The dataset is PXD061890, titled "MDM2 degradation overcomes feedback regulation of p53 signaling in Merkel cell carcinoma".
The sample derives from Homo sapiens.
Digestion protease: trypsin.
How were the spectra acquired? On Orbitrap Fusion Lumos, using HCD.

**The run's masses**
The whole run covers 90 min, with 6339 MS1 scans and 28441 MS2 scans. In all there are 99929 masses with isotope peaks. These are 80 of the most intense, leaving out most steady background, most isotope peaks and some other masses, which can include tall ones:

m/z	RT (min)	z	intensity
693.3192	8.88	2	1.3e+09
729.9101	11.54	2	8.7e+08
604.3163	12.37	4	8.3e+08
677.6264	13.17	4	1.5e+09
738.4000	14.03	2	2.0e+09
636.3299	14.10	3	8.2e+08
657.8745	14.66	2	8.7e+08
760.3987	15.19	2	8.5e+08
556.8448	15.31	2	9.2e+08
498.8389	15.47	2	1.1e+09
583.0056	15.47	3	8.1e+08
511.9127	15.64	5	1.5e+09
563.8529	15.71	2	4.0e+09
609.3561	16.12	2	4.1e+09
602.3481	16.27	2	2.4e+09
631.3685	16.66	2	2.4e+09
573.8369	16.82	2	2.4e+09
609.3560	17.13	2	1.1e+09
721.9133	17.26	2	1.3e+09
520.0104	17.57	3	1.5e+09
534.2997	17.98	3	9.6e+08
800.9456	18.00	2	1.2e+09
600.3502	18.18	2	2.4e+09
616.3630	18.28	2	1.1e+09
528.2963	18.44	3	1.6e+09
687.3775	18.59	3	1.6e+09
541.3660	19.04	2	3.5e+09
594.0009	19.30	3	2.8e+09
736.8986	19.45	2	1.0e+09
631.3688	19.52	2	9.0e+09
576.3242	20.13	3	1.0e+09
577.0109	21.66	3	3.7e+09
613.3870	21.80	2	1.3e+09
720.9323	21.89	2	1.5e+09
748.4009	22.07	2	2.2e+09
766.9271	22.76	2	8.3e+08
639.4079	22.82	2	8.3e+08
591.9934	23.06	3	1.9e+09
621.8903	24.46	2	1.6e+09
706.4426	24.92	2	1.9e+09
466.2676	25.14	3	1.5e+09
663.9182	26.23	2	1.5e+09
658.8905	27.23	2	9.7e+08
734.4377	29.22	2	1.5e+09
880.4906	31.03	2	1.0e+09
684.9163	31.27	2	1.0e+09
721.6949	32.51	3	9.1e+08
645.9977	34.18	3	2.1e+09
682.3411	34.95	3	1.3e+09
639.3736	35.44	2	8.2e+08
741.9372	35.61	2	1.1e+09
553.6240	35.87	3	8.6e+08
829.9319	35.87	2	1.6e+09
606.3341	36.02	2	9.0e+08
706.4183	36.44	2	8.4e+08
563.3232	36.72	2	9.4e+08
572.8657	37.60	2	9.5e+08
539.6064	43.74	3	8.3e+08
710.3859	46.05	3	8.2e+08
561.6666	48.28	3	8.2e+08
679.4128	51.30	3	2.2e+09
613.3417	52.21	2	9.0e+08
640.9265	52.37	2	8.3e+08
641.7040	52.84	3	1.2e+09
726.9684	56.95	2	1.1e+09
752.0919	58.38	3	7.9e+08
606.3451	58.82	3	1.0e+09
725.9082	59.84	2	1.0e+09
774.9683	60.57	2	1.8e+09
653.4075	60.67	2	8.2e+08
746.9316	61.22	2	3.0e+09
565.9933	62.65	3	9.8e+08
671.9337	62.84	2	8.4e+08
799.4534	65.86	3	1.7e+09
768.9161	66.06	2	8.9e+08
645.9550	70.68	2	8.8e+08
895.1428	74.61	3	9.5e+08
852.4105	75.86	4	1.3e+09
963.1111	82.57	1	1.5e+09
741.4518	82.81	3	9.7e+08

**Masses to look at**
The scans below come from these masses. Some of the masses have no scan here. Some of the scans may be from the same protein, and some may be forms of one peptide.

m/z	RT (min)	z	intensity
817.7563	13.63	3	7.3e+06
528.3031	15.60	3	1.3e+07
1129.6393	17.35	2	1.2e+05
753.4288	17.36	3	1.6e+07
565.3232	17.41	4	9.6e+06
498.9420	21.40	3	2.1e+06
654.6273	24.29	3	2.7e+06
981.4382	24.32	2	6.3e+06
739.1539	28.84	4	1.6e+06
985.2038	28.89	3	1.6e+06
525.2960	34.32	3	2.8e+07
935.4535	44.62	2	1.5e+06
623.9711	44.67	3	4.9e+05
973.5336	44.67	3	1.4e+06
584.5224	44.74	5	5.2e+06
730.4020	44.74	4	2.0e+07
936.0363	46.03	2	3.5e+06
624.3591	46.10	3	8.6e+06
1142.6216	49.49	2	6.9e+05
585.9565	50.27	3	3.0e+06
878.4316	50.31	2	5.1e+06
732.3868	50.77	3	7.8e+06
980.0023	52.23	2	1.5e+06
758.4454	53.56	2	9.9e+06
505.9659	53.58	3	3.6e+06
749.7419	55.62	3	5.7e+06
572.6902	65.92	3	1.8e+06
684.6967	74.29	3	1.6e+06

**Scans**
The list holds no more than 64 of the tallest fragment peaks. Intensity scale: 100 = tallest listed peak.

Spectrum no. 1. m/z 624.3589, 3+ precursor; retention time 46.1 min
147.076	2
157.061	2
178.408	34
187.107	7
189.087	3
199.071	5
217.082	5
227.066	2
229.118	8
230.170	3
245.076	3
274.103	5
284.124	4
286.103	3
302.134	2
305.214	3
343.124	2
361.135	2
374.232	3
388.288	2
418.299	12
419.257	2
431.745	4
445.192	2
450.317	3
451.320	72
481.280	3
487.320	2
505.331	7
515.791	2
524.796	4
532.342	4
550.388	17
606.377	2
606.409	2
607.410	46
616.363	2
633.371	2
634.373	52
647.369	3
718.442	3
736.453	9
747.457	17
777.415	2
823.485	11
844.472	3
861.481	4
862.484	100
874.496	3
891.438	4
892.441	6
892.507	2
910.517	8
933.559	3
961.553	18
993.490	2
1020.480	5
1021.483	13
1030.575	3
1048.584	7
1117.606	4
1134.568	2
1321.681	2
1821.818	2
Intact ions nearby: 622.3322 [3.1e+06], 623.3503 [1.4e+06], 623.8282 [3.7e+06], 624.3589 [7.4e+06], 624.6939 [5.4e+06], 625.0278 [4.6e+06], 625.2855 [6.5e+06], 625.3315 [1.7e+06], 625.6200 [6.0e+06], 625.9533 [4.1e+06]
Assigned peaks:
y1 451.32
y2 550.39
y3 607.41
y4 736.45
y5 823.49
y6 910.52
b1 418.30
b2 505.33
b3 634.37
b4 747.46
b5 862.48
b6 961.55
b7 1048.58
b10 1321.68
y4-H2O 718.44
y6-H2O 892.51
b2-H2O 487.32
b3-H2O 616.36
b5-H2O 844.47
b7-H2O 1030.58
b8-H2O 1117.61
a3 606.38
a6 933.56
internal VS 187.11
internal SE-CO 189.09
internal SE-H2O 199.07
internal SE 217.08
internal ID 229.12
internal SEG 274.10
internal DVS-H2O 284.12
internal DVS 302.13
internal SSEG 361.14
internal SEID 445.19
cleaved tag 305.21
Interpretation: (+304.21)-LSEIDVSSEGVK(+304.21)
Confidence: 0.99
Other possibilities: none in contention

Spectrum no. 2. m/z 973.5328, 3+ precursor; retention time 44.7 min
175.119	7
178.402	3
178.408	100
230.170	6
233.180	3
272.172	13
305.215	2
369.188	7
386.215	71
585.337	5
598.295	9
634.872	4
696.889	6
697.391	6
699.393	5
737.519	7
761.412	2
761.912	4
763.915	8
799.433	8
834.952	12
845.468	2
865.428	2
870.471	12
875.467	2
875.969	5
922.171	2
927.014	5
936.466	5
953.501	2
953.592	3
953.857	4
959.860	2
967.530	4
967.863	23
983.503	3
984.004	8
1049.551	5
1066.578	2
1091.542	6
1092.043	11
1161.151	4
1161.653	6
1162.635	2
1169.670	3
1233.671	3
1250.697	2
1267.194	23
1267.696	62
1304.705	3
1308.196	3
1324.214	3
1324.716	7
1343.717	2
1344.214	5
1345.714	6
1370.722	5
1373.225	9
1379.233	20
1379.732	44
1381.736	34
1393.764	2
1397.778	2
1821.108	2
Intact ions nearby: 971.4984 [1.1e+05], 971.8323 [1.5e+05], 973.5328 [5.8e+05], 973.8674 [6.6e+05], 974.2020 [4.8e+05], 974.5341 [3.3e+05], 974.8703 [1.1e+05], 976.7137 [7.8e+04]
Assigned peaks:
y1 175.12
y2 272.17
y3 386.22
y5 598.30
y8 953.50
y9 1066.58
y11 1250.70
y13^2 696.89
y14^2 761.41
y16^2 875.47
y18^2 983.50
y20^2 1091.54
b1 737.52
b3 953.59
b5 1169.67
b5^2 585.34
b6^2 634.87
b7 1397.78
b7^2 699.39
b8^2 763.92
b9^2 799.43
b10^2 834.95
b11^2 870.47
b12^2 927.01
b16^2 1161.15
b18^2 1267.19
b19^2 1324.21
y3-NH3 369.19
y7-NH3 865.43
y8-NH3 936.47
y9-NH3 1049.55
y10-H2O 1161.65
y10-NH3 1162.64
y11-NH3 1233.67
y12-NH3 1304.71
precursor-H2O^3 967.53
precursor-NH3^3 967.86
cleaved tag 305.22
y13^2 isotope 697.39
y14^2 isotope 761.91
y20^2 isotope 1092.04
b18^2 isotope 1267.70
b19^2 isotope 1324.72
Interpretation: (+304.21)-K(+304.21)SESEVEEAAAIIAQRPDNPR
Confidence: 0.99
Other possibilities: none in contention

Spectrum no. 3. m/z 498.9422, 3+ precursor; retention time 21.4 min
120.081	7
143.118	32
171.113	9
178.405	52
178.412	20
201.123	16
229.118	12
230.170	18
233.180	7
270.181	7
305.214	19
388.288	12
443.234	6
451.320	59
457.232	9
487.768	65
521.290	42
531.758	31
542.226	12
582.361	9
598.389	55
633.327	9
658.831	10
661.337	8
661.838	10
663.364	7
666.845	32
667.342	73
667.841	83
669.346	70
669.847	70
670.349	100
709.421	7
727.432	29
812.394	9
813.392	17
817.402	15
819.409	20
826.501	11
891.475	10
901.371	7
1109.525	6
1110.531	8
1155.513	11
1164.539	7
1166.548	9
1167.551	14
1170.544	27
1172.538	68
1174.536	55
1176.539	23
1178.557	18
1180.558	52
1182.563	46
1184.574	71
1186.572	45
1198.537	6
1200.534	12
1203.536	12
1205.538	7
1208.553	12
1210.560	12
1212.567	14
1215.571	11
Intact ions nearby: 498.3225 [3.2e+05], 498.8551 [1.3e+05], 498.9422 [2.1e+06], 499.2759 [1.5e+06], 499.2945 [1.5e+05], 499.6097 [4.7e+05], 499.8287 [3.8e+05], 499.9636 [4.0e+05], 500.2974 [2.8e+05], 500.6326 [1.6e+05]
Assigned peaks:
y1 451.32
y2 582.36
y6^2 487.77
b2 521.29
b4 663.36
cleaved tag 305.21
Interpretation: (+304.21)-TDAAVEMK(+304.21) with a sodium ion in place of a proton (+21.982 Da); the site is not settled
Confidence: 0.25
Other possibilities: none in contention

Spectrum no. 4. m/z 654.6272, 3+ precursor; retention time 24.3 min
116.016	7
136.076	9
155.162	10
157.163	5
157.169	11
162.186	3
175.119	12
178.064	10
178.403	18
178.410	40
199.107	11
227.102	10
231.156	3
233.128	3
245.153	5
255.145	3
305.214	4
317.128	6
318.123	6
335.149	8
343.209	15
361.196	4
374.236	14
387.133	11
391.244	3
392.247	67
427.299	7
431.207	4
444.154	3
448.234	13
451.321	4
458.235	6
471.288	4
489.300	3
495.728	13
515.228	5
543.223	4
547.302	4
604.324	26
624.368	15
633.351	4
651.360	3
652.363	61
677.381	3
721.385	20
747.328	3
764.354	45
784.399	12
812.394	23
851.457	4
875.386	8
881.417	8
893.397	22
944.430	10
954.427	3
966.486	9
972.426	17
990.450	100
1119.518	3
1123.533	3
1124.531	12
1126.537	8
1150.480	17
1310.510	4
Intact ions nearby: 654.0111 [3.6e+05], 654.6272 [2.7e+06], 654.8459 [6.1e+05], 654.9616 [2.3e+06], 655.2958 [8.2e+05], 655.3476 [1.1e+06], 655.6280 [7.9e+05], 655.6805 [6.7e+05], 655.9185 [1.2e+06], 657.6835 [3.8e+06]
Assigned peaks:
y1 175.12
y2 335.15
y3 448.23
y4 547.30
y5 604.32
y6 764.35
y7 893.40
y8 990.45
y8^2 495.73
y9 1150.48
y10 1310.51
b1 392.25
b2 489.30
b3 652.36
b4 812.39
b5 972.43
y2-NH3 318.12
y3-NH3 431.21
y6-NH3 747.33
y7-H2O 875.39
b2-H2O 471.29
a3 624.37
a4 784.40
a5 944.43
internal PE-CO 199.11
internal PE 227.10
internal C(+57.02)GV 317.13
internal C(+57.02)PE 387.13
internal PEC(+57.02)G 444.15
internal PEC(+57.02)GV 543.22
immonium Y 136.08
cleaved tag 305.21
Interpretation: (+304.21)-SPYC(+57.02)C(+57.02)PEC(+57.02)GVLC(+57.02)R
Confidence: 0.99
Other possibilities: none in contention

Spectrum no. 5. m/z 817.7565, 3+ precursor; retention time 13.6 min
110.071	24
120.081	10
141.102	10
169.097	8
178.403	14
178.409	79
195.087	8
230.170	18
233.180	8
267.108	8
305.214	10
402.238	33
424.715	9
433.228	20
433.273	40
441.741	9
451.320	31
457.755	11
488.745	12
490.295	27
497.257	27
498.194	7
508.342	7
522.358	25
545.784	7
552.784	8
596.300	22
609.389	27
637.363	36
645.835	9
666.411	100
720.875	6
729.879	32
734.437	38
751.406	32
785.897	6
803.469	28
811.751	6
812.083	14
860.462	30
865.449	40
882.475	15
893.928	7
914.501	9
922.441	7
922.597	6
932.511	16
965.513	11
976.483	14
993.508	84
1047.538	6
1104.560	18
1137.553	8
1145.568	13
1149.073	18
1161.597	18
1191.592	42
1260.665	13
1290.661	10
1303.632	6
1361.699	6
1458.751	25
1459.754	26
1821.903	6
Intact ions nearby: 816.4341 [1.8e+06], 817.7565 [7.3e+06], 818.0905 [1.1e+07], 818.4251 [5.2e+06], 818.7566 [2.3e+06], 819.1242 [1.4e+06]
Assigned peaks:
y1 451.32
y2 522.36
y3 609.39
y4 666.41
y5 803.47
y5^2 402.24
y6 932.51
y7 1047.54
y8 1104.56
y8^2 552.78
y9 1191.59
y9^2 596.30
y10 1290.66
y10^2 645.84
y11 1361.70
y12 1458.75
y12^2 729.88
b1 433.27
b2 490.30
b3 637.36
b4 751.41
b5 865.45
b6 993.51
b8 1161.60
b9 1260.67
y6-H2O 914.50
y6-H2O^2 457.76
y12-H2O^2 720.88
b6-NH3 976.48
a6 965.51
precursor-H2O^3 811.75
precursor-NH3^3 812.08
internal PA-CO 141.10
internal PA 169.10
internal HG 195.09
internal EH 267.11
immonium H 110.07
immonium F 120.08
cleaved tag 305.21
y12 isotope 1459.75
Interpretation: (+304.21)-QGFNNQPAVSGDEHGSAK(+304.21)
Confidence: 0.99
Other possibilities: none in contention

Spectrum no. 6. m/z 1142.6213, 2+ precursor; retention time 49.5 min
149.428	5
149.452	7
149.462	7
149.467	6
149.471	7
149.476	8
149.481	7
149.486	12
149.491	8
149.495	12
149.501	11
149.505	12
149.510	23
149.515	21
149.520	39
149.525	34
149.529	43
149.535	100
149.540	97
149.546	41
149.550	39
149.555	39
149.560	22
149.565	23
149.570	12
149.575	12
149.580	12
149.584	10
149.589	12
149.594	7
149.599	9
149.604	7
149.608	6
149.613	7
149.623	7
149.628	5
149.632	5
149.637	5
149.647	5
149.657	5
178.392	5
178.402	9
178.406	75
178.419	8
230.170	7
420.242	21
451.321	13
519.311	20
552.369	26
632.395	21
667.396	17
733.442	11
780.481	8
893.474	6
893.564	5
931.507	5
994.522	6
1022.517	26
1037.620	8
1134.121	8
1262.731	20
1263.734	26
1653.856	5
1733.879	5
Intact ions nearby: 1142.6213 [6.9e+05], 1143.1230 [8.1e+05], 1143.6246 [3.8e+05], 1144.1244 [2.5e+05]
Assigned peaks:
y1 451.32
y2 552.37
y3 667.40
y4 780.48
y5 893.56
y7 1037.62
y9 1262.73
b1 420.24
b2 519.31
b3 632.40
b4 733.44
b5 893.47
b6 1022.52
a6 994.52
y9 isotope 1263.73
Interpretation: (+304.21)-DVITC(+57.02)EPQGSLIDTK(+304.21)
Confidence: 0.99
Other possibilities: none in contention

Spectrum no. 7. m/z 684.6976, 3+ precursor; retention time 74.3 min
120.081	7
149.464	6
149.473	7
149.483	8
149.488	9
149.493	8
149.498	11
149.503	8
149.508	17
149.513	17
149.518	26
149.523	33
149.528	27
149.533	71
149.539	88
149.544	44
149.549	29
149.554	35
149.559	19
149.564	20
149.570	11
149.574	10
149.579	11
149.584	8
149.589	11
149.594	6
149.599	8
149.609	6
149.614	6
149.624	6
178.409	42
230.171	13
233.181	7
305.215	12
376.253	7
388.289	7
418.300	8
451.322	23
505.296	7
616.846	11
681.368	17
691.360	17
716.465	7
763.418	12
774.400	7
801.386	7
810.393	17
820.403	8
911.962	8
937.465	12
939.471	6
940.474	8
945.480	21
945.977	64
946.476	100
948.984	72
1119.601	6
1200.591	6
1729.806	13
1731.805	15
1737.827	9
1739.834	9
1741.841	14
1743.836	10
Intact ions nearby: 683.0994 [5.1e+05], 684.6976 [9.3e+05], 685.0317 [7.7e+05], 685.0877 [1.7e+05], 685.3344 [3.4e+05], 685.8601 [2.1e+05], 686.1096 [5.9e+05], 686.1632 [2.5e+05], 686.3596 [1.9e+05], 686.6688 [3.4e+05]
Assigned peaks:
y1 451.32
y6 1119.60
y7^2 616.85
y8^2 681.37
y10^2 774.40
b1 376.25
b2 505.30
b4 691.36
b5 820.40
immonium F 120.08
cleaved tag 305.22
Interpretation: (+304.21)-AEADEIFQELEK(+304.21) with a sodium ion in place of a proton (+21.982 Da) (unlocalised)
Confidence: 0.40
Other possibilities: none in contention

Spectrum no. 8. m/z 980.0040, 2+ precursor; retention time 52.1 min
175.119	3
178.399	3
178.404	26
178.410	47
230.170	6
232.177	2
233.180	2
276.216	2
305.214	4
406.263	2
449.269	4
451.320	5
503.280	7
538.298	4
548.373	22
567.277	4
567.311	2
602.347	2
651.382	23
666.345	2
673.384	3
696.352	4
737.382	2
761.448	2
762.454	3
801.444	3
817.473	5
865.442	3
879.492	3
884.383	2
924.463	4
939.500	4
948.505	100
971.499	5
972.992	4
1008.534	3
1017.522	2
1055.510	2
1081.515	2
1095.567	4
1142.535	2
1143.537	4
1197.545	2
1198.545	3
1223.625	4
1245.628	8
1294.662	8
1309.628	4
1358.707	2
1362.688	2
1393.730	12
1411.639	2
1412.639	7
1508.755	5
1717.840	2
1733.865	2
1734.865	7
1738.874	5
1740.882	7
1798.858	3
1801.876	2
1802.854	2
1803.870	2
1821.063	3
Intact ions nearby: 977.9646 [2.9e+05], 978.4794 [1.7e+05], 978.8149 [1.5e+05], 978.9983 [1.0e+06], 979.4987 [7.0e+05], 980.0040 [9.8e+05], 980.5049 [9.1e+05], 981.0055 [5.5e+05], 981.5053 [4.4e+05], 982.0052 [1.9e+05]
Assigned peaks:
y1 451.32
y2 548.37
y5 817.47
b2 567.31
b3 696.35
b5 924.46
b6 1055.51
b7 1142.54
b10 1411.64
y8-NH3^2 567.28
precursor-NH3^2 971.50
cleaved tag 305.21
Interpretation: (+304.21)-FDELDMSPGDPK(+304.21)
Confidence: 0.99
Other possibilities: none in contention

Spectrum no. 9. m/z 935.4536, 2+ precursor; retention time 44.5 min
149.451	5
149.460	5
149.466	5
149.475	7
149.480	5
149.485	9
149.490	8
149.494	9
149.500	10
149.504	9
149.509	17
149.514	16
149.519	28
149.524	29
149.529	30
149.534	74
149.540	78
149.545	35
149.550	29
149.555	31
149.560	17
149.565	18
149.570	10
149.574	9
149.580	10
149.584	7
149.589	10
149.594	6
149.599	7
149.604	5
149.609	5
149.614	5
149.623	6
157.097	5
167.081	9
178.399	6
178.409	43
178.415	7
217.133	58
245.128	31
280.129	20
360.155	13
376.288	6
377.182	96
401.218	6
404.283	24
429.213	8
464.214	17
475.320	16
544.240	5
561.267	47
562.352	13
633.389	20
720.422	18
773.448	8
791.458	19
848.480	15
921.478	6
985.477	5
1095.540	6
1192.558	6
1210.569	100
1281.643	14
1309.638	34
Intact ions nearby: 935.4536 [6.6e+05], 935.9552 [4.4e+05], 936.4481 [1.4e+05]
Assigned peaks:
y2 280.13
y3 377.18
y4 464.21
y5 561.27
b1 404.28
b2 475.32
b3 562.35
b4 633.39
b5 720.42
b6 791.46
b7 848.48
b9 1095.54
b10 1210.57
b11 1309.64
y3-NH3 360.16
y5-NH3 544.24
b6-H2O 773.45
b10-H2O 1192.56
a1 376.29
a11 1281.64
internal PSPF 429.21
Interpretation: (+304.21)-VASASAGSC(+57.02)DVPSPFN
Confidence: 0.99
Other possibilities: none in contention

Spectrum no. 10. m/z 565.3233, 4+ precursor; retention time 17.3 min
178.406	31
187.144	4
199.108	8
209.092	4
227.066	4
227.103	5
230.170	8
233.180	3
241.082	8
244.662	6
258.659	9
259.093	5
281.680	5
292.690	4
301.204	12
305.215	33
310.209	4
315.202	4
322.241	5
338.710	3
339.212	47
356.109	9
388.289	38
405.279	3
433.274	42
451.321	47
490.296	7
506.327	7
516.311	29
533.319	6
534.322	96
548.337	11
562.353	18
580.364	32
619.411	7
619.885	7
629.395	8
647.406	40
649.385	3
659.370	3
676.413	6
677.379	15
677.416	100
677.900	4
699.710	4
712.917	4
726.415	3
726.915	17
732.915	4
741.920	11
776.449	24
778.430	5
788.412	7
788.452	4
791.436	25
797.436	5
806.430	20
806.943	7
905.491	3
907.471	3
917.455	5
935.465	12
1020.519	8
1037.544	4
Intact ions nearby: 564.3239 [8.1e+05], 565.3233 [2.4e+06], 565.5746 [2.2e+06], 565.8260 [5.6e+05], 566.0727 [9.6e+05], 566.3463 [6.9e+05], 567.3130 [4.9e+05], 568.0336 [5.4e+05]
Assigned peaks:
y1 451.32
y2 580.36
y3 677.42
y3^2 339.21
y5^2 619.89
y7^2 741.92
b1 433.27
b2 534.32
b3 647.41
b4 776.45
b5 905.49
b6 1020.52
b7^2 726.92
b8^2 791.44
y2-H2O 562.35
y2-H2O^2 281.68
y4-H2O 788.45
y7-H2O^2 732.92
y8-H2O^2 797.44
b2-H2O 516.31
b3-H2O 629.40
a1 405.28
a2 506.33
a3 619.41
internal EP-CO 199.11
internal EP-H2O 209.09
internal EP 227.10
internal EE-H2O 241.08
internal EE 259.09
internal DK(+304.21) 548.34
internal EDK(+304.21)-H2O 659.37
internal EDK(+304.21) 677.38
cleaved tag 305.22
Interpretation: (+304.21)-QTIEEDK(+304.21)EPEK(+304.21)
Confidence: 0.99
Other possibilities: none in contention

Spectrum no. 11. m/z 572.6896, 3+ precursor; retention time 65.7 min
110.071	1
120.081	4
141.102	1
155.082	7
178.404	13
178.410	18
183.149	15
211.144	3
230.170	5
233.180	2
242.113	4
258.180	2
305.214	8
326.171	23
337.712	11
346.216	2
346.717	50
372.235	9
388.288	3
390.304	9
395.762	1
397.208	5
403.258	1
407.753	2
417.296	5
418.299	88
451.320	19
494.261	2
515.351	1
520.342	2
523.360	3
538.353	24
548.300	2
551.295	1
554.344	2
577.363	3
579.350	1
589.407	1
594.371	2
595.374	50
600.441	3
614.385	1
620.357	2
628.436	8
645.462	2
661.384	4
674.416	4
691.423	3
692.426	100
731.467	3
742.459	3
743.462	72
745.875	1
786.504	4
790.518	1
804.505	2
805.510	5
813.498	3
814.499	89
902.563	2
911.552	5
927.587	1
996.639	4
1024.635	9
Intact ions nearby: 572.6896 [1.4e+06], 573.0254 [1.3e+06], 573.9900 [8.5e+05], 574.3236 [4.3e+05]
Assigned peaks:
y1 451.32
y2 538.35
y3 595.37
y4 692.43
y4^2 346.72
y5 805.51
y5^2 403.26
y6 902.56
b1 418.30
b2 515.35
b3 628.44
b4 743.46
b5 814.50
b6 911.55
b7 1024.64
y2-H2O 520.34
y3-H2O 577.36
y4-H2O 674.42
y4-H2O^2 337.71
a1 390.30
a3 600.44
a5 786.50
a7 996.64
internal PG 155.08
internal PL-CO 183.15
internal PL 211.14
internal PGS 242.11
internal PLD 326.17
internal PLDA 397.21
internal PLDAP 494.26
cleaved tag 305.21
Interpretation: (+304.21)-LPLDAPLPGSK(+304.21)
Confidence: 0.99
Other possibilities: none in contention

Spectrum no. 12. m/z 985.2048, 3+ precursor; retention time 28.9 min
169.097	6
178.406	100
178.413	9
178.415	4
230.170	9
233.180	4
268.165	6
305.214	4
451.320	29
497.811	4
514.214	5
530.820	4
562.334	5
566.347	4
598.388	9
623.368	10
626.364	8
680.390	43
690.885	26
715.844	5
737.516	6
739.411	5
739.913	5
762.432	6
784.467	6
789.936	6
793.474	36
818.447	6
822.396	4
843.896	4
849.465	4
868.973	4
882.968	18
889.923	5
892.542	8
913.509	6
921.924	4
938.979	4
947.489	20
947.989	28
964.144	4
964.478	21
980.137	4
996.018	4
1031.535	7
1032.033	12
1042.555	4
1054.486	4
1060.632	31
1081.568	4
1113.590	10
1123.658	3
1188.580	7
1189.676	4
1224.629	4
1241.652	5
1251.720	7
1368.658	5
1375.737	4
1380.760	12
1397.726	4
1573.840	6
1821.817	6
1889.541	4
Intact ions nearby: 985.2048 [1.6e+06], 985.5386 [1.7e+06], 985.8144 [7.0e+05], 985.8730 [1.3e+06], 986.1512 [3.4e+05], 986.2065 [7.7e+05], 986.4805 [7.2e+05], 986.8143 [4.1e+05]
Assigned peaks:
y1 451.32
y2 566.35
y3 623.37
y4 680.39
y5 793.47
y6 892.54
y8 1060.63
y8^2 530.82
y9 1189.68
y11 1375.74
y13 1573.84
b1 737.52
b3^2 497.81
b4 1123.66
b4^2 562.33
b5 1251.72
b5^2 626.36
b6 1380.76
b6^2 690.89
b7^2 739.41
b8^2 789.94
b9^2 818.45
b10^2 882.97
b11^2 947.49
b12^2 996.02
b13^2 1031.54
b11-NH3^2 938.98
internal PA 169.10
internal PAV 268.17
internal PTGEE 514.21
cleaved tag 305.21
b7^2 isotope 739.91
b11^2 isotope 947.99
b13^2 isotope 1032.03
Interpretation: (+304.21)-K(+304.21)QEEQEPTGEEPAVLGGDK(+304.21)
Confidence: 0.99
Other possibilities: none in contention

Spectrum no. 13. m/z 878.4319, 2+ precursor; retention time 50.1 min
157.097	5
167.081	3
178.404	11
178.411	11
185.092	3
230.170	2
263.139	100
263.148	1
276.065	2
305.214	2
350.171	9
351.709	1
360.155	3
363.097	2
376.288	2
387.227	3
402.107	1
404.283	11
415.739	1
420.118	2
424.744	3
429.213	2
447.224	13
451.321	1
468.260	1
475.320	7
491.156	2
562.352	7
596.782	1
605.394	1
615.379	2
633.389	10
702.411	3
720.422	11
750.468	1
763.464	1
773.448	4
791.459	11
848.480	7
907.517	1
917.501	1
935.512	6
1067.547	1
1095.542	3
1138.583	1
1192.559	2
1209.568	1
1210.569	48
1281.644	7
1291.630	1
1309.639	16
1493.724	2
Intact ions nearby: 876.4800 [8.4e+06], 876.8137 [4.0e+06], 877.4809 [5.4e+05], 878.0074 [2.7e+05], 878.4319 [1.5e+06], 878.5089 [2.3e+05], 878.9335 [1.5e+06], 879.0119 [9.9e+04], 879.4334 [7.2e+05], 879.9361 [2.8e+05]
Against scan 9, this peptide measures about 114.04 Da lighter. Shared peaks include scan 9's b3, b4, b5, b6, b7, b9, b10 and b11. Moved by the same mass: scan 9's y3 to 263.14 (y2 here), y4 to 350.17 (y3 here), y5 to 447.22 (y4 here).
Assigned peaks:
y2 263.14
y3 350.17
y4 447.22
b1 404.28
b2 475.32
b3 562.35
b4 633.39
b5 720.42
b6 791.46
b7 848.48
b8 935.51
b9 1095.54
b10 1210.57
b11 1309.64
b13 1493.72
y4-H2O 429.21
b4-H2O 615.38
b5-H2O 702.41
b6-H2O 773.45
b8-H2O 917.50
b10-H2O 1192.56
b11-H2O 1291.63
a1 376.29
a4 605.39
a6 763.46
a8 907.52
a9 1067.55
a11 1281.64
internal PS-CO 157.10
internal PS-H2O 167.08
internal PS 185.09
internal C(+57.02)D 276.07
internal SC(+57.02)D 363.10
internal GSC(+57.02)D 420.12
cleaved tag 305.21
Interpretation: (+304.21)-VASASAGSC(+57.02)DVPSPF
Confidence: 0.99
Other possibilities: none in contention

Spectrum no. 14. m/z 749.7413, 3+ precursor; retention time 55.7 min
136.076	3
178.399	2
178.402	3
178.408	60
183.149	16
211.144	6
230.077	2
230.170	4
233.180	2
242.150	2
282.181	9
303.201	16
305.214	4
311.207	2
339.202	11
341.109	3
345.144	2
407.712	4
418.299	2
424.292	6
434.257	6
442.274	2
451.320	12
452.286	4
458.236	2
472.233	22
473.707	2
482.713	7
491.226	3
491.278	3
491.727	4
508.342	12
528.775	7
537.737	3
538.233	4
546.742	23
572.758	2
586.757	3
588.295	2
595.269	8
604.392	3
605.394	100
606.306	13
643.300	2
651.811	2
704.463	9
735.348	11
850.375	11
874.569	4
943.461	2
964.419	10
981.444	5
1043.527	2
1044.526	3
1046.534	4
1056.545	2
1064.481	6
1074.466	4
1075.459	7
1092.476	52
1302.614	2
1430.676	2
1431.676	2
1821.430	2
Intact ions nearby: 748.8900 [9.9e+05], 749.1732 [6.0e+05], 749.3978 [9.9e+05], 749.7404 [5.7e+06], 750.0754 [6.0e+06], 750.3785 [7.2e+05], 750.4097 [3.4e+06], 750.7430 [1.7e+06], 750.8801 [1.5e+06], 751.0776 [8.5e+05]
Assigned peaks:
y1 451.32
y2 508.34
y3 605.39
y3^2 303.20
y4 704.46
y6 874.57
b1 434.26
b2 491.28
b3 606.31
b4 735.35
b5 850.38
b6 964.42
b7 1092.48
b9 1302.61
b11 1430.68
b3-H2O 588.30
b7-H2O 1074.47
b7-NH3 1075.46
a7 1064.48
internal PL-CO 183.15
internal PL 211.14
internal DN 230.08
internal LAG 242.15
internal PLA 282.18
internal QPL 339.20
internal PLAGL 452.29
cleaved tag 305.21
b11 isotope 1431.68
Interpretation: (+304.21)-EGDEDNQPLAGLVPGK(+304.21)
Confidence: 0.99
Other possibilities: none in contention

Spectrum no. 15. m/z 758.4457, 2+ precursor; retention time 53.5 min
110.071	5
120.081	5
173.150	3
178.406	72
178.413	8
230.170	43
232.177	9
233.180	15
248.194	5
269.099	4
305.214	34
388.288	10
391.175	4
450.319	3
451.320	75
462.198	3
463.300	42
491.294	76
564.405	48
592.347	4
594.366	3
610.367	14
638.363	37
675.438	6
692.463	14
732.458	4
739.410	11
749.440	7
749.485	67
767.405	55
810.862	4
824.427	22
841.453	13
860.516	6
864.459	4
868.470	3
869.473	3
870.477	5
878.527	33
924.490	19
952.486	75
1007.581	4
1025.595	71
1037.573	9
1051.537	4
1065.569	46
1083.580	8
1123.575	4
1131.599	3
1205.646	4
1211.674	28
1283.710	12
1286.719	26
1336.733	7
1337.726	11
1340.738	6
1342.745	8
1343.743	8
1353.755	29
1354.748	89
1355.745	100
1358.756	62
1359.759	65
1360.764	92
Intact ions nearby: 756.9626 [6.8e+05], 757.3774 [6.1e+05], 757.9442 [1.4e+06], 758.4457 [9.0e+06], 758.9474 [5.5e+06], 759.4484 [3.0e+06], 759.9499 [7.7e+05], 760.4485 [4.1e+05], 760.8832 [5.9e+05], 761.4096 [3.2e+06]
Assigned peaks:
y1 451.32
y2 564.41
y3 692.46
y4 749.49
y5 878.53
y6 1025.60
b1 491.29
b2 638.36
b3 767.41
b4 824.43
b5 952.49
b6 1065.57
y3-NH3 675.44
y4-NH3 732.46
y5-H2O 860.52
y6-H2O 1007.58
a1 463.30
a2 610.37
a3 739.41
a5 924.49
a6 1037.57
precursor-H2O^2 749.44
internal FEGQ 462.20
immonium F 120.08
cleaved tag 305.21
Interpretation: (+304.21)-WFEGQLK(+304.21)
Confidence: 0.99
Other possibilities: none in contention

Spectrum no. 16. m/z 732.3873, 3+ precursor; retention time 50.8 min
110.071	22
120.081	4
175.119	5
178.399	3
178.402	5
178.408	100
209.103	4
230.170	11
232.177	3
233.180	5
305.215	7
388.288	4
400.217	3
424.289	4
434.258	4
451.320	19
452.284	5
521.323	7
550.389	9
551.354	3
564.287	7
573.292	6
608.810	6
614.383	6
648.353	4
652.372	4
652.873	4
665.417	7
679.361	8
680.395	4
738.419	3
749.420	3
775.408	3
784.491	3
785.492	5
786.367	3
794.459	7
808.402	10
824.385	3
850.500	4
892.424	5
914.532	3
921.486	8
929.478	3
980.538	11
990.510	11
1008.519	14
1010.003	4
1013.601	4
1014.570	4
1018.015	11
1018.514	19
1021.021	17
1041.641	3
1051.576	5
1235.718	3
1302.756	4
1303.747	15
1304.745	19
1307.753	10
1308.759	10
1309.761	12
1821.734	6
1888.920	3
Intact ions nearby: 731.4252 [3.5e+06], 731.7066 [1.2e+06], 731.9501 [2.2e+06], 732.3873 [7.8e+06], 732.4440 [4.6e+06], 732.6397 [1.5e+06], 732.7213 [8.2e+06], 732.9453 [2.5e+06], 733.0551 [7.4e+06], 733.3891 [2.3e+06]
Assigned peaks:
y1 175.12
y6 1041.64
y6^2 521.32
y8 1303.75
y8^2 652.37
b1 434.26
b3 648.35
b5 892.42
immonium F 120.08
cleaved tag 305.22
y8^2 isotope 652.87
y8 isotope 1304.75
Interpretation: (+304.21)-EVDEDFDSK(+304.21)LSFR
Confidence: 0.90
Other possibilities: none in contention

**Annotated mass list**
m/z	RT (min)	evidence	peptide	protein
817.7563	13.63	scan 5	(+304.21)-QGFNNQPAVSGDEHGSAK(+304.21)	MED12
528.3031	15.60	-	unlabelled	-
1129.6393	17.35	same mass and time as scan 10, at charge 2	(+304.21)-QTIEEDK(+304.21)EPEK(+304.21)	PALS1
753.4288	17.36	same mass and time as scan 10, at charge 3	(+304.21)-QTIEEDK(+304.21)EPEK(+304.21)	PALS1
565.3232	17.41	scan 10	(+304.21)-QTIEEDK(+304.21)EPEK(+304.21)	PALS1
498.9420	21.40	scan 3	(+304.21)-TDAAVEMK(+304.21), carrying a sodium ion in place of a proton (+21.982 Da) at an undetermined site (only a guess)	DBN1, if the peptide is right
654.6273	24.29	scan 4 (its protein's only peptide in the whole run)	(+304.21)-SPYC(+57.02)C(+57.02)PEC(+57.02)GVLC(+57.02)R	ZNF592 (rests on one peptide)
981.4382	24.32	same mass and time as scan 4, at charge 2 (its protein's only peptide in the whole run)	(+304.21)-SPYC(+57.02)C(+57.02)PEC(+57.02)GVLC(+57.02)R	ZNF592 (rests on one peptide)
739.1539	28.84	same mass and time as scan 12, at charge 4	(+304.21)-K(+304.21)QEEQEPTGEEPAVLGGDK(+304.21)	ALKBH2
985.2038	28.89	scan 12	(+304.21)-K(+304.21)QEEQEPTGEEPAVLGGDK(+304.21)	ALKBH2
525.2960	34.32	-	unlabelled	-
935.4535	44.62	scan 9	(+304.21)-VASASAGSC(+57.02)DVPSPFN	DBN1
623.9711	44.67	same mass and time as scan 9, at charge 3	(+304.21)-VASASAGSC(+57.02)DVPSPFN	DBN1
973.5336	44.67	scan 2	(+304.21)-K(+304.21)SESEVEEAAAIIAQRPDNPR	DBN1
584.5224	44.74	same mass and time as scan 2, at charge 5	(+304.21)-K(+304.21)SESEVEEAAAIIAQRPDNPR	DBN1
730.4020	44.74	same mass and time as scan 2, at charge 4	(+304.21)-K(+304.21)SESEVEEAAAIIAQRPDNPR	DBN1
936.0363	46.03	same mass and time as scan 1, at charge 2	(+304.21)-LSEIDVSSEGVK(+304.21)	EFHD2
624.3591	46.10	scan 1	(+304.21)-LSEIDVSSEGVK(+304.21)	EFHD2
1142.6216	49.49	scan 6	(+304.21)-DVITC(+57.02)EPQGSLIDTK(+304.21)	MED12
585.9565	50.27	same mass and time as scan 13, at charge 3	(+304.21)-VASASAGSC(+57.02)DVPSPF	DBN1
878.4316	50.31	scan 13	(+304.21)-VASASAGSC(+57.02)DVPSPF	DBN1
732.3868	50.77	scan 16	(+304.21)-EVDEDFDSK(+304.21)LSFR	EFHD2
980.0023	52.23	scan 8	(+304.21)-FDELDMSPGDPK(+304.21)	TBC1D10A
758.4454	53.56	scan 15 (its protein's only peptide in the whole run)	(+304.21)-WFEGQLK(+304.21)	KLHDC4 (rests on one peptide)
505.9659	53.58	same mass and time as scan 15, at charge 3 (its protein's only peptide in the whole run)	(+304.21)-WFEGQLK(+304.21)	KLHDC4 (rests on one peptide)
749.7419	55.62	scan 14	(+304.21)-EGDEDNQPLAGLVPGK(+304.21)	PALS1
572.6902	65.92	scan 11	(+304.21)-LPLDAPLPGSK(+304.21)	TBC1D10A
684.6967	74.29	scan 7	(+304.21)-AEADEIFQELEK(+304.21) and a sodium ion in place of a proton (+21.982 Da), position not fixed by the fragments (only a guess)	ALKBH2, if the peptide is right

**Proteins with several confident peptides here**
- Scans 1 and 16: 2 peptides of EF-hand domain-containing protein D2 (EFHD2, Q96C19). These scans cover residues 139-151 and 177-188 of its 240 residues.
- Scans 2, 9 and 13: 3 peptides of Drebrin (DBN1, Q16643). These scans cover residues 271-291 and 300-315 of its 649 residues. Scan 3 may belong here too.
- Scans 5 and 6: 2 peptides of Mediator of RNA polymerase II transcription subunit 12 (MED12, Q93074). These scans cover residues 43-60 and 1647-1661 of its 2177 residues.
- Scans 8 and 11: 2 peptides of TBC1 domain family member 10A (TBC1D10A, Q9BXI6). These scans cover residues 138-149 and 412-422 of its 508 residues.
- Scans 10 and 14: 2 peptides of Protein PALS1 (PALS1, Q8N3R9). These scans cover residues 395-410 and 421-431 of its 675 residues.